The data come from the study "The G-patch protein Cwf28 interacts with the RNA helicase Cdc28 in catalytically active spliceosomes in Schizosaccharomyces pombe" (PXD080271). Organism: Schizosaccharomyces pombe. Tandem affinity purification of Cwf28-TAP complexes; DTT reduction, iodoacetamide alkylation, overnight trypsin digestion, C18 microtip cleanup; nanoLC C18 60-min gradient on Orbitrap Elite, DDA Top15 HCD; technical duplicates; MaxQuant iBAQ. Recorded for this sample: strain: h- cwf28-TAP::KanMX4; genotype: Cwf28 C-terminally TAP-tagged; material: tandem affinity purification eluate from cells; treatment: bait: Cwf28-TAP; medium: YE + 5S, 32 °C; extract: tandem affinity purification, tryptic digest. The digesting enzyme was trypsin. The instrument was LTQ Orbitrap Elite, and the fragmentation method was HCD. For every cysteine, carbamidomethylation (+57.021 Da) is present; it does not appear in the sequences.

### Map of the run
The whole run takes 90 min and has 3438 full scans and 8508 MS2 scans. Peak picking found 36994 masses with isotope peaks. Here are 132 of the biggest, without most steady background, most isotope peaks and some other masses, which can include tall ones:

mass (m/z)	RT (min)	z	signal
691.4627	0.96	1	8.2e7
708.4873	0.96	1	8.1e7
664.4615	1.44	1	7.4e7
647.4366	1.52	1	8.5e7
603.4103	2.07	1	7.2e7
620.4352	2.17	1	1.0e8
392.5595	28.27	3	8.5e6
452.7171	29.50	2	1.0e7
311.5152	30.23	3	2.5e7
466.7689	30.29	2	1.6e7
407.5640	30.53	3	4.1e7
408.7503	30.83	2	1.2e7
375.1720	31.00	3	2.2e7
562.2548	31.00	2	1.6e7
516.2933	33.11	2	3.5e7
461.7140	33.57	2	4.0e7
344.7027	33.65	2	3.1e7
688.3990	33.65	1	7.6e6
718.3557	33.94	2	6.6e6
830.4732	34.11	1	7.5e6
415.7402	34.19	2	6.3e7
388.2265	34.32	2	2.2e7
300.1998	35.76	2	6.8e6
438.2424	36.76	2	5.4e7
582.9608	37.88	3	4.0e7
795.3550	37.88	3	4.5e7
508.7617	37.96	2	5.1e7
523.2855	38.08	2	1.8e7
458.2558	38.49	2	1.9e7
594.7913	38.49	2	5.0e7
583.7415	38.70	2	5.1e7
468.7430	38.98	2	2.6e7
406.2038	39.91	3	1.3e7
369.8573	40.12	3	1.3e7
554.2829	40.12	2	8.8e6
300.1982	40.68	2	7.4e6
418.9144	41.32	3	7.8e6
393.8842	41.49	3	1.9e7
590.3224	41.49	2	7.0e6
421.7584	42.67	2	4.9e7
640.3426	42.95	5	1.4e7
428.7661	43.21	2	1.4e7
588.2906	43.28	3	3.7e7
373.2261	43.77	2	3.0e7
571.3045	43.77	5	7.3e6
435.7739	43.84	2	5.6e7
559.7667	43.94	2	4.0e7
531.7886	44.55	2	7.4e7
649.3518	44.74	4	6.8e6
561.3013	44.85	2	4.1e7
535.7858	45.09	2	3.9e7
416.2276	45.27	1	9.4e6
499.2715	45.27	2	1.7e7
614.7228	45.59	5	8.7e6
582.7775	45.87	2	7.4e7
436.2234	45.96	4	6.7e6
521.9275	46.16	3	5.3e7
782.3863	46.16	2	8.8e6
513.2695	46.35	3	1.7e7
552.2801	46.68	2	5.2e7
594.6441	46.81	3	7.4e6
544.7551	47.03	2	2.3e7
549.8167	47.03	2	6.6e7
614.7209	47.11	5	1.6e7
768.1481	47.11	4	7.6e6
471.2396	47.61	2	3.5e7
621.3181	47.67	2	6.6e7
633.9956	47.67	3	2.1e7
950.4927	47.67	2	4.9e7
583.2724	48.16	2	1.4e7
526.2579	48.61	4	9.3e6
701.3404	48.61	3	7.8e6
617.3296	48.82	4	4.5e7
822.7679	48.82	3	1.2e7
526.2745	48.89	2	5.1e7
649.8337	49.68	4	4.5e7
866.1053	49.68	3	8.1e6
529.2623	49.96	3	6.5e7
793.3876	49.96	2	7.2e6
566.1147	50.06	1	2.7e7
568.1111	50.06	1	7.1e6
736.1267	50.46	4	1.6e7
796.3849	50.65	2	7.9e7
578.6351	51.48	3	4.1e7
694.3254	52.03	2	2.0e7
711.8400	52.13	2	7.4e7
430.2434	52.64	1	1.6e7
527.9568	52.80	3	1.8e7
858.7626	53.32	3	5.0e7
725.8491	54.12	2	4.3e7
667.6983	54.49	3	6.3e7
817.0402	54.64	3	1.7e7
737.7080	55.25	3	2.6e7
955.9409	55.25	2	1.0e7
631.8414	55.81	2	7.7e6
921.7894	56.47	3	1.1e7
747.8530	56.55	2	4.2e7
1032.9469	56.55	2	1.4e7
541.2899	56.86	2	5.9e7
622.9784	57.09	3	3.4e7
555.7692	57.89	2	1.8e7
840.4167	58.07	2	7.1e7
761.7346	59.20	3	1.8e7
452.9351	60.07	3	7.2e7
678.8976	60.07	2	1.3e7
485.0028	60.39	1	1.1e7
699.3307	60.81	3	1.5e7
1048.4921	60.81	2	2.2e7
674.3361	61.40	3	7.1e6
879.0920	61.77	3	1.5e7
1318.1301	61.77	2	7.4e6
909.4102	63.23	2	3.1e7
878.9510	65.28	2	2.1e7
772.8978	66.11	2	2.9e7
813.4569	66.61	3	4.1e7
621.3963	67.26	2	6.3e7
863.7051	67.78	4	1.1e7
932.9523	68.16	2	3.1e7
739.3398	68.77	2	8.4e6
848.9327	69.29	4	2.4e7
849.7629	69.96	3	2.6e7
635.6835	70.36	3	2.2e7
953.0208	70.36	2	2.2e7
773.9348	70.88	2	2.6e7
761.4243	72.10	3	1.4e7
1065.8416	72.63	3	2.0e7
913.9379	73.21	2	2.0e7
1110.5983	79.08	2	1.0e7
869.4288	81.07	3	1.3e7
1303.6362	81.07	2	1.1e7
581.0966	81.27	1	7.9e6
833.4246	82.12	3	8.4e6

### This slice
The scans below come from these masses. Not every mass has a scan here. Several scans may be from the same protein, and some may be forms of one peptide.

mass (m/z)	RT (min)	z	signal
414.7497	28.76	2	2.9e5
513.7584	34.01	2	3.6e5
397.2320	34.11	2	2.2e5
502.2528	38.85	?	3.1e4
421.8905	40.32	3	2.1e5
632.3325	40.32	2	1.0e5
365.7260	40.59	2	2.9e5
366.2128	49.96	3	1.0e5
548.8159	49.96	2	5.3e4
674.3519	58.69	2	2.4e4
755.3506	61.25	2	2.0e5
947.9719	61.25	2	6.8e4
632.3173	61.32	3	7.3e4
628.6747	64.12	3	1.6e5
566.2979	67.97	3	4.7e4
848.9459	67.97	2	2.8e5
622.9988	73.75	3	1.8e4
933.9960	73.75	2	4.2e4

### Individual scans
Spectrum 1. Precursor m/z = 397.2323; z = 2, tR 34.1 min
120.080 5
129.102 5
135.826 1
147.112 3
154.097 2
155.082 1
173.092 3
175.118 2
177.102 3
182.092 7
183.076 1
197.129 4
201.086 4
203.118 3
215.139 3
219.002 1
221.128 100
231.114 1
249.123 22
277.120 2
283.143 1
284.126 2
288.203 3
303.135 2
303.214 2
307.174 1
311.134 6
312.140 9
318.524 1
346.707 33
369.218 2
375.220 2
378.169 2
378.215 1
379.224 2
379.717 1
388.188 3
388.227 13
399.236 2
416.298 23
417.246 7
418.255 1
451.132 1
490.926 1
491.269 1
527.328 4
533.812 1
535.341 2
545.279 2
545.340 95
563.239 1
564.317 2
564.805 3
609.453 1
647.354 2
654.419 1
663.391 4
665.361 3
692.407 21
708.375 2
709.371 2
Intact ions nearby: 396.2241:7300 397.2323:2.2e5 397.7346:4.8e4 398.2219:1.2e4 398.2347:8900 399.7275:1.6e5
Peptide: no reliable match

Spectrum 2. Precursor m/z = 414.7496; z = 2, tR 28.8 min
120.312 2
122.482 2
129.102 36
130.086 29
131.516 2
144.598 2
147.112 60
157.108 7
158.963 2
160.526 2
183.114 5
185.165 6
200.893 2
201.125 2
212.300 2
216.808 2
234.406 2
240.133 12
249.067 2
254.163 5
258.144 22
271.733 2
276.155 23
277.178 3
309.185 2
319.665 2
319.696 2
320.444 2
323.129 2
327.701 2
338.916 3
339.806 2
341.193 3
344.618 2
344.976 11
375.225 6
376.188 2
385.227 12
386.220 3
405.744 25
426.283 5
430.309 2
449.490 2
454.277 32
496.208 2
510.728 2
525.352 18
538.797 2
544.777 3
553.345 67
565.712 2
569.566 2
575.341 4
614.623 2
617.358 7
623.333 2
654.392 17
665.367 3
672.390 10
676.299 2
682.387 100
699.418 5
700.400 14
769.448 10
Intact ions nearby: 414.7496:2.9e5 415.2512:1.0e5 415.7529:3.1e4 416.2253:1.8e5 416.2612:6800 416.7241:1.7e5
Peptide: RPSIVEK
Match confidence: confident, 99%
From: Pre-mRNA-splicing factor cwf11 (cwf11, O94508)
Fragment annotation:
m/z 147.112: y1 +K
m/z 276.155: y2 +E
m/z 375.225: y3 +V
m/z 575.341: y5 +SI
m/z 672.390: y6 +P
m/z 254.163: b2 +RP
m/z 341.193: b3 +S
m/z 454.277: b4 +I
m/z 553.345: b5 +V
m/z 277.178: b5^2
m/z 682.387: b6 +E
m/z 129.102: y1-18
m/z 130.086: y1-17
m/z 258.144: y2-18
m/z 665.367: b6-17
m/z 426.283: a4
m/z 525.352: a5
m/z 654.392: a6
m/z 405.744: prec-18^2
m/z 183.114: int. SI-18
m/z 201.125: int. SI

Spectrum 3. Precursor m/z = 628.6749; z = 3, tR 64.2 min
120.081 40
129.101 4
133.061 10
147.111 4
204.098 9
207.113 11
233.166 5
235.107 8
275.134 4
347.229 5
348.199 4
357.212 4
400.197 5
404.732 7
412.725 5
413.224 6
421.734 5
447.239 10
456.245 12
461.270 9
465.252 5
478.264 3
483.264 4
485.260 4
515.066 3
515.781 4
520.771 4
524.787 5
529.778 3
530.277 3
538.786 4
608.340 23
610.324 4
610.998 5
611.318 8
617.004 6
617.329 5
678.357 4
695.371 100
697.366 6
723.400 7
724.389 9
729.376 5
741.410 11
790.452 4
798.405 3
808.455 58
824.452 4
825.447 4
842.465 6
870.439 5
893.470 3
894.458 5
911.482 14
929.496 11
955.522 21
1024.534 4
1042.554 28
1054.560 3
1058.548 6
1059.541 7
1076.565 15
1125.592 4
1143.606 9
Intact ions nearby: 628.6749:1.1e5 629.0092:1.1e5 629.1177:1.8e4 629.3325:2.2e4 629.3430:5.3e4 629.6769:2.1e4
Peptide: QKLEEITSFLSFNSLK
Match confidence: confident, 99%
From: Pre-mRNA-splicing factor cwf11 (cwf11, O94508)
Fragment annotation:
m/z 147.111: y1 +K
m/z 347.229: y3 +SL
m/z 461.270: y4 +N
m/z 608.340: y5 +F
m/z 695.371: y6 +S
m/z 808.455: y7 +L
m/z 404.732: y7^2
m/z 955.522: y8 +F
m/z 478.264: y8^2
m/z 1042.554: y9 +S
m/z 1143.606: y10 +T
m/z 741.410: b6
m/z 842.465: b7 +T
m/z 421.734: b7^2
m/z 929.496: b8 +S
m/z 465.252: b8^2
m/z 1076.565: b9 +F
m/z 538.786: b9^2
m/z 129.101: y1-18
m/z 790.452: y7-18
m/z 1024.534: y9-18
m/z 1125.592: y10-18
m/z 120.081: b2-18^2
m/z 610.324: b5-18
m/z 723.400: b6-18
m/z 724.389: b6-17
m/z 824.452: b7-18
m/z 825.447: b7-17
m/z 412.725: b7-18^2
m/z 413.224: b7-17^2
m/z 911.482: b8-18
m/z 456.245: b8-18^2
m/z 1058.548: b9-18
m/z 1059.541: b9-17
m/z 529.778: b9-18^2
m/z 530.277: b9-17^2
m/z 207.113: int. SF-28
m/z 235.107: int. SF
m/z 485.260: int. LEEI

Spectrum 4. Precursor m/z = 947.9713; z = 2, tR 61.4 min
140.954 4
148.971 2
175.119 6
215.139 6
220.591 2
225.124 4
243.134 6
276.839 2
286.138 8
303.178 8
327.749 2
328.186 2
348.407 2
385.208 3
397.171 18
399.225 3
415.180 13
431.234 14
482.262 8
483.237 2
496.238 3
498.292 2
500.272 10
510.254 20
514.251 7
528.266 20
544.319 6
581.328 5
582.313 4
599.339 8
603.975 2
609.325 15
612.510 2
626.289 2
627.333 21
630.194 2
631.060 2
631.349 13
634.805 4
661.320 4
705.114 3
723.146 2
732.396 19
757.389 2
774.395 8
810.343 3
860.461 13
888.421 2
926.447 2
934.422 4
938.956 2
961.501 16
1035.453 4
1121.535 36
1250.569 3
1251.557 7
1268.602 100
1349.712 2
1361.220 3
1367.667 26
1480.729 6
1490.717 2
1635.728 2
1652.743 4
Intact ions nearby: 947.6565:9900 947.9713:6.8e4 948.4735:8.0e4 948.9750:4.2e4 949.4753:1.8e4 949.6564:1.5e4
Peptide: ELGDLVFCTQTSLQQR
Match confidence: confident, 99%
From: Pre-mRNA-splicing factor cwf11 (cwf11, O94508)
Fragment annotation:
m/z 175.119: y1 +R
m/z 303.178: y2 +Q
m/z 431.234: y3 +Q
m/z 544.319: y4 +L
m/z 631.349: y5 +S
m/z 732.396: y6 +T
m/z 860.461: y7 +Q
m/z 961.501: y8 +T
m/z 1121.535: y9 +C
m/z 1268.602: y10 +F
m/z 634.805: y10^2
m/z 1367.667: y11 +V
m/z 243.134: b2 +EL
m/z 415.180: b4 +GD
m/z 528.266: b5 +L
m/z 627.333: b6 +V
m/z 774.395: b7 +F
m/z 934.422: b8 +C
m/z 626.289: y10-17^2
m/z 225.124: b2-18
m/z 397.171: b4-18
m/z 510.254: b5-18
m/z 609.325: b6-18
m/z 215.139: a2
m/z 500.272: a5
m/z 599.339: a6
m/z 938.956: prec-18^2
m/z 286.138: int. LGD
m/z 328.186: int. DLV
m/z 385.208: int. GDLV
m/z 399.225: int. LGDL

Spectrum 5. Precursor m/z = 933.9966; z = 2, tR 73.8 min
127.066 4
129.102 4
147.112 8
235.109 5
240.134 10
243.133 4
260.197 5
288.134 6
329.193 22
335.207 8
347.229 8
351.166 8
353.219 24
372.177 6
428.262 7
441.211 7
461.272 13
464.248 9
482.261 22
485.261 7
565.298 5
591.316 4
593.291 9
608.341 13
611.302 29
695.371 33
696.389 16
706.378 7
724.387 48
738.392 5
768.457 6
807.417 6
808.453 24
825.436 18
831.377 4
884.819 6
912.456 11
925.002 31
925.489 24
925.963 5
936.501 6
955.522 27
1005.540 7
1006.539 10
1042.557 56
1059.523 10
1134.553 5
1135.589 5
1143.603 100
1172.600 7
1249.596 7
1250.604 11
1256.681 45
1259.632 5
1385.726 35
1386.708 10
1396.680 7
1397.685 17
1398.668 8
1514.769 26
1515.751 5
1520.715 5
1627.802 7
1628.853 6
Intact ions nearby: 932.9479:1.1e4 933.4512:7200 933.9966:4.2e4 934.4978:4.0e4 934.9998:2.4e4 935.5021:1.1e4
Compared with scan 3, this peptide measures about 17.02 Da lighter. The peaks in common include that scan's y3, y4, y5, y6, y7, y8, y9 and y10. Moved by the same mass: scan 3's b6 to 724.387, b7 to 825.436, b8 to 912.456, b9 to 1059.523.
Peptide: (pyro)-QKLEEITSFLSFNSLK
Match confidence: confident, 99%
From: Pre-mRNA-splicing factor cwf11 (cwf11, O94508)
Fragment annotation:
m/z 147.112: y1 +K
m/z 260.197: y2 +L
m/z 347.229: y3 +S
m/z 461.272: y4 +N
m/z 608.341: y5 +F
m/z 695.371: y6 +S
m/z 808.453: y7 +L
m/z 955.522: y8 +F
m/z 1042.557: y9 +S
m/z 1143.603: y10 +T
m/z 1256.681: y11 +I
m/z 1385.726: y12 +E
m/z 1514.769: y13 +E
m/z 240.134: b2 +(pyro)-QK
m/z 353.219: b3 +L
m/z 482.261: b4 +E
m/z 611.302: b5 +E
m/z 724.387: b6 +I
m/z 825.436: b7 +T
m/z 912.456: b8 +S
m/z 1059.523: b9 +F
m/z 129.102: y1-18
m/z 591.316: y5-17
m/z 335.207: b3-18
m/z 464.248: b4-18
m/z 593.291: b5-18
m/z 706.378: b6-18
m/z 807.417: b7-18
m/z 696.389: a6
m/z 925.489: prec-17^2
m/z 235.109: int. SF
m/z 243.133: int. LE
m/z 372.177: int. LEE
m/z 485.261: int. LEEI

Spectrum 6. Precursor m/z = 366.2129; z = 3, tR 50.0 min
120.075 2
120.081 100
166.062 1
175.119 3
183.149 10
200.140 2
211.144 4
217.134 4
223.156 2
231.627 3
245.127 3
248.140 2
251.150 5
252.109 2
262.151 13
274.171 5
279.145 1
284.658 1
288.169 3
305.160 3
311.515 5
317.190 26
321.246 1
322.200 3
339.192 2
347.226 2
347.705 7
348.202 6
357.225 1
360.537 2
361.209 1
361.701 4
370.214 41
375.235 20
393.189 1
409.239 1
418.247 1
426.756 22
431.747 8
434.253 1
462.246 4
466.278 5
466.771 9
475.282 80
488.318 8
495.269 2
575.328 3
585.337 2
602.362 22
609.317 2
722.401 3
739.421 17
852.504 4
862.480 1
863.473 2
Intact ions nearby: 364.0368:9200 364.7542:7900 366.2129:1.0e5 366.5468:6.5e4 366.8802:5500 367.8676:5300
Peptide: FPLHNLLSR
Match confidence: confident, 99%
From: Pre-mRNA-splicing factor cwf11 (cwf11, O94508)
Fragment annotation:
m/z 175.119: y1 +R
m/z 262.151: y2 +S
m/z 375.235: y3 +L
m/z 488.318: y4 +L
m/z 602.362: y5 +N
m/z 739.421: y6 +H
m/z 370.214: y6^2
m/z 852.504: y7 +L
m/z 426.756: y7^2
m/z 475.282: y8^2 +P
m/z 317.190: y8^3
m/z 245.127: b2 +FP
m/z 495.269: b4 +LH
m/z 248.140: b4^2
m/z 609.317: b5 +N
m/z 305.160: b5^2
m/z 722.401: b6 +L
m/z 361.701: b6^2
m/z 418.247: b7^2 +L
m/z 357.225: y3-18
m/z 585.337: y5-17
m/z 361.209: y6-18^2
m/z 466.278: y8-18^2
m/z 466.771: y8-17^2
m/z 409.239: b7-18^2
m/z 217.134: a2
m/z 360.537: prec-17^3
m/z 183.149: int. PL-28
m/z 211.144: int. PL
m/z 223.156: int. LH-28
m/z 251.150: int. LH
m/z 252.109: int. HN
m/z 348.202: int. PLH
m/z 462.246: int. PLHN
m/z 575.328: int. PLHNL
m/z 120.081: immonium F

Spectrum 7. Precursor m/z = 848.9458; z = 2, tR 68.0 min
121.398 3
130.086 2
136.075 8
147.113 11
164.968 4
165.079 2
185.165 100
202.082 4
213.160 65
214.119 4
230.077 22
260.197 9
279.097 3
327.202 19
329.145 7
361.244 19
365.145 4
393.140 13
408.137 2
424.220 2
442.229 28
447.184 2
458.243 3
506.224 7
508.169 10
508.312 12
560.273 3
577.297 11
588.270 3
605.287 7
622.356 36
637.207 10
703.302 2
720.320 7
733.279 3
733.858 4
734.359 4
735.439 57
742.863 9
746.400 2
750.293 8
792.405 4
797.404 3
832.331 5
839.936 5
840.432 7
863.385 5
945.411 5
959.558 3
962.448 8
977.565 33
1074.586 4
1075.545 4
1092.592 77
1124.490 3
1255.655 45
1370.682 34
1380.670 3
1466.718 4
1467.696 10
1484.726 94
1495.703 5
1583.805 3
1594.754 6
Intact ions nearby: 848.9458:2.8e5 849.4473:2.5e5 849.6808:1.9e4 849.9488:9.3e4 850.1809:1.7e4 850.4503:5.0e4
Peptide: LVNDYDEIINFTLK
Match confidence: confident, 99%
From: Pre-mRNA-splicing factor cwf11 (cwf11, O94508)
Fragment annotation:
m/z 147.113: y1 +K
m/z 260.197: y2 +L
m/z 361.244: y3 +T
m/z 508.312: y4 +F
m/z 622.356: y5 +N
m/z 735.439: y6 +I
m/z 977.565: y8 +EI
m/z 1092.592: y9 +D
m/z 1255.655: y10 +Y
m/z 1370.682: y11 +D
m/z 1484.726: y12 +N
m/z 742.863: y12^2
m/z 1583.805: y13 +V
m/z 792.405: y13^2
m/z 213.160: b2 +LV
m/z 327.202: b3 +N
m/z 442.229: b4 +D
m/z 605.287: b5 +Y
m/z 720.320: b6 +D
m/z 962.448: b8 +EI
m/z 130.086: y1-17
m/z 959.558: y8-18
m/z 1074.586: y9-18
m/z 1466.718: y12-18
m/z 1467.696: y12-17
m/z 733.858: y12-18^2
m/z 734.359: y12-17^2
m/z 424.220: b4-18
m/z 588.270: b5-17
m/z 832.331: b7-17
m/z 945.411: b8-17
m/z 185.165: a2
m/z 577.297: a5
m/z 839.936: prec-18^2
m/z 840.432: prec-17^2
m/z 202.082: int. ND-28
m/z 214.119: int. VN
m/z 230.077: int. ND
m/z 279.097: int. DY
m/z 329.145: int. VND
m/z 393.140: int. NDY
m/z 408.137: int. YDE
m/z 508.169: int. NDYD
m/z 136.075: immonium Y

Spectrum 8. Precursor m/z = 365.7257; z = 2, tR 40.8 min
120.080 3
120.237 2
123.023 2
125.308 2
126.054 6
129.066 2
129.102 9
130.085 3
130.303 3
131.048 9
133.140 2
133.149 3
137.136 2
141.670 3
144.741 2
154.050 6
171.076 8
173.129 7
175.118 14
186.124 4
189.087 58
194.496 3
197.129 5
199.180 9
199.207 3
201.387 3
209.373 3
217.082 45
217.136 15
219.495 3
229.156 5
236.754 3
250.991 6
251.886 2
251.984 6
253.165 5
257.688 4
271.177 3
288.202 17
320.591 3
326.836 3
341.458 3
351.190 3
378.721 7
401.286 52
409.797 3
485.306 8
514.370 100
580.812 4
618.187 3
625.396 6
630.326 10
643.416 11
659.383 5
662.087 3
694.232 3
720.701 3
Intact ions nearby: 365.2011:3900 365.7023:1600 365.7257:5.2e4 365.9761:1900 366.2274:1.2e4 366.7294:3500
Peptide: unknown

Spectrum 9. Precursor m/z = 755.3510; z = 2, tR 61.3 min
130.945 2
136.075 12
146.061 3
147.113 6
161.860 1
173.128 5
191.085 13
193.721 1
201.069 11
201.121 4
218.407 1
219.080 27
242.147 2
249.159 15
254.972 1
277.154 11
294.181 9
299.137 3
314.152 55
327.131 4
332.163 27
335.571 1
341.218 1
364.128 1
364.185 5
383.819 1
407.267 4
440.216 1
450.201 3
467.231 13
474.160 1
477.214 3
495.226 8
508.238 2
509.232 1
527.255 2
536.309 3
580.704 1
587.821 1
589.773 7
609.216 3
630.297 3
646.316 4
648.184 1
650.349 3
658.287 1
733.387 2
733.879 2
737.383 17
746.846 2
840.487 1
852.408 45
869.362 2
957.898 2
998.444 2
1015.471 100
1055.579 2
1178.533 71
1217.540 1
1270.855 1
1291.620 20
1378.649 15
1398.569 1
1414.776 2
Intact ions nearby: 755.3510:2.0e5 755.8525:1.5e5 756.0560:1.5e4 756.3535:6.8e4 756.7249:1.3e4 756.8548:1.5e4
Peptide: MSLYYDSNELFK
Match confidence: confident, 99%
From: Pre-mRNA-splicing factor cwf11 (cwf11, O94508)
Fragment annotation:
m/z 147.113: y1 +K
m/z 294.181: y2 +F
m/z 407.267: y3 +L
m/z 536.309: y4 +E
m/z 650.349: y5 +N
m/z 737.383: y6 +S
m/z 852.408: y7 +D
m/z 1015.471: y8 +Y
m/z 508.238: y8^2
m/z 1178.533: y9 +Y
m/z 589.773: y9^2
m/z 1291.620: y10 +L
m/z 646.316: y10^2
m/z 1378.649: y11 +S
m/z 219.080: b2 +MS
m/z 332.163: b3 +L
m/z 495.226: b4 +Y
m/z 658.287: b5 +Y
m/z 277.154: y2-17
m/z 998.444: y8-17
m/z 201.069: b2-18
m/z 314.152: b3-18
m/z 477.214: b4-18
m/z 191.085: a2
m/z 467.231: a4
m/z 630.297: a5
m/z 173.128: int. SL-28
m/z 201.121: int. SL
m/z 299.137: int. YY-28
m/z 327.131: int. YY
m/z 364.185: int. SLY
m/z 440.216: int. LYY
m/z 136.075: immonium Y

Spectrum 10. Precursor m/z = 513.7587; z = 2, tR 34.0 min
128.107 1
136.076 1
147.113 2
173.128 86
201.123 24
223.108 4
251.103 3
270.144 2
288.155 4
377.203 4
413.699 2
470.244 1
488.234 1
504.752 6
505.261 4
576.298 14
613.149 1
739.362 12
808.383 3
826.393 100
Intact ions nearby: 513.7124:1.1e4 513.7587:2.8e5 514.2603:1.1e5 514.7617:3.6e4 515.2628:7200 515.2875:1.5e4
Peptide: SISYAQTEK
Match confidence: confident, 99%
From: Pre-mRNA-splicing factor cwf11 (cwf11, O94508)
Fragment annotation:
m/z 147.113: y1 +K
m/z 377.203: y3 +TE
m/z 505.261: y4 +Q
m/z 576.298: y5 +A
m/z 739.362: y6 +Y
m/z 826.393: y7 +S
m/z 413.699: y7^2
m/z 470.244: y8^2 +I
m/z 201.123: b2 +SI
m/z 288.155: b3 +S
m/z 488.234: y4-17
m/z 808.383: y7-18
m/z 270.144: b3-18
m/z 173.128: a2
m/z 504.752: prec-18^2
m/z 223.108: int. SY-28
m/z 251.103: int. SY
m/z 136.076: immonium Y

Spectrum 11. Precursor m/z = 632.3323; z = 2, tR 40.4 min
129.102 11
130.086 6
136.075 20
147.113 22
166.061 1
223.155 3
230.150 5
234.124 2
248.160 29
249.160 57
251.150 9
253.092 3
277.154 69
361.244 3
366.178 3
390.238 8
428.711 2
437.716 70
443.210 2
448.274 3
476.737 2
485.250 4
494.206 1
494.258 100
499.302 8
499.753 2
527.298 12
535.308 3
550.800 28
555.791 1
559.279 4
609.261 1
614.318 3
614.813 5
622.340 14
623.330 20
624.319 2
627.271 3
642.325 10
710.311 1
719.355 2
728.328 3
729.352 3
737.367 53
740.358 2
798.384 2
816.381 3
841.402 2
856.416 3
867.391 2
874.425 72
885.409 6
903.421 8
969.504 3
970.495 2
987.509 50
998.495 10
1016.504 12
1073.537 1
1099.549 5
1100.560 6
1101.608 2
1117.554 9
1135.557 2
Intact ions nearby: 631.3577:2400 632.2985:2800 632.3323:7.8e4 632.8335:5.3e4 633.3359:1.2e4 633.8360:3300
Peptide: YLLHDSSSLTK
Match confidence: confident, 99%
From: Pre-mRNA-splicing factor cwf11 (cwf11, O94508)
Fragment annotation:
m/z 147.113: y1 +K
m/z 248.160: y2 +T
m/z 361.244: y3 +L
m/z 448.274: y4 +S
m/z 535.308: y5 +S
m/z 622.340: y6 +S
m/z 737.367: y7 +D
m/z 874.425: y8 +H
m/z 437.716: y8^2
m/z 987.509: y9 +L
m/z 494.258: y9^2
m/z 550.800: y10^2 +L
m/z 277.154: b2 +YL
m/z 390.238: b3 +L
m/z 527.298: b4 +H
m/z 642.325: b5 +D
m/z 729.352: b6 +S
m/z 816.381: b7 +S
m/z 903.421: b8 +S
m/z 1016.504: b9 +L
m/z 1117.554: b10 +T
m/z 559.279: b10^2
m/z 129.102: y1-18
m/z 130.086: y1-17
m/z 230.150: y2-18
m/z 719.355: y7-18
m/z 856.416: y8-18
m/z 428.711: y8-18^2
m/z 969.504: y9-18
m/z 485.250: y9-18^2
m/z 624.319: b5-18
m/z 798.384: b7-18
m/z 885.409: b8-18
m/z 443.210: b8-18^2
m/z 998.495: b9-18
m/z 499.753: b9-18^2
m/z 1099.549: b10-18
m/z 249.160: a2
m/z 499.302: a4
m/z 623.330: prec-18^2
m/z 223.155: int. LH-28
m/z 251.150: int. LH
m/z 253.092: int. HD
m/z 366.178: int. LHD
m/z 136.075: immonium Y
m/z 1100.560: b10-18+i

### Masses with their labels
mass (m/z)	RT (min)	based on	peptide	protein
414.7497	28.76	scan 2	RPSIVEK	cwf11
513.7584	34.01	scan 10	SISYAQTEK	cwf11
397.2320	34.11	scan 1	unlabelled	-
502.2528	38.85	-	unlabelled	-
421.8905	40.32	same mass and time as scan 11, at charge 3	YLLHDSSSLTK	cwf11
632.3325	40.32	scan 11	YLLHDSSSLTK	cwf11
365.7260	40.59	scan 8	unlabelled	-
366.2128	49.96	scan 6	FPLHNLLSR	cwf11
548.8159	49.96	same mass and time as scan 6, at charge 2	FPLHNLLSR	cwf11
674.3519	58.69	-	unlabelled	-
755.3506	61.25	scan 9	MSLYYDSNELFK	cwf11
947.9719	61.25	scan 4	ELGDLVFCTQTSLQQR	cwf11
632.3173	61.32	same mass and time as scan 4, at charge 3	ELGDLVFCTQTSLQQR	cwf11
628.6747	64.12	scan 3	QKLEEITSFLSFNSLK	cwf11
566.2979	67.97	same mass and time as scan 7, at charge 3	LVNDYDEIINFTLK	cwf11
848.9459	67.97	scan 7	LVNDYDEIINFTLK	cwf11
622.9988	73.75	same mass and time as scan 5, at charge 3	(pyro)-QKLEEITSFLSFNSLK	cwf11
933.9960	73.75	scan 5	(pyro)-QKLEEITSFLSFNSLK	cwf11

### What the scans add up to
- Scans 2, 3, 4, 5, 6, 7, 9, 10 and 11: 8 peptides of Pre-mRNA-splicing factor cwf11 (cwf11, O94508). These scans cover residues 163-173, 182-197, 206-214, 257-268, 317-348 and 386-399 of its 1284 residues.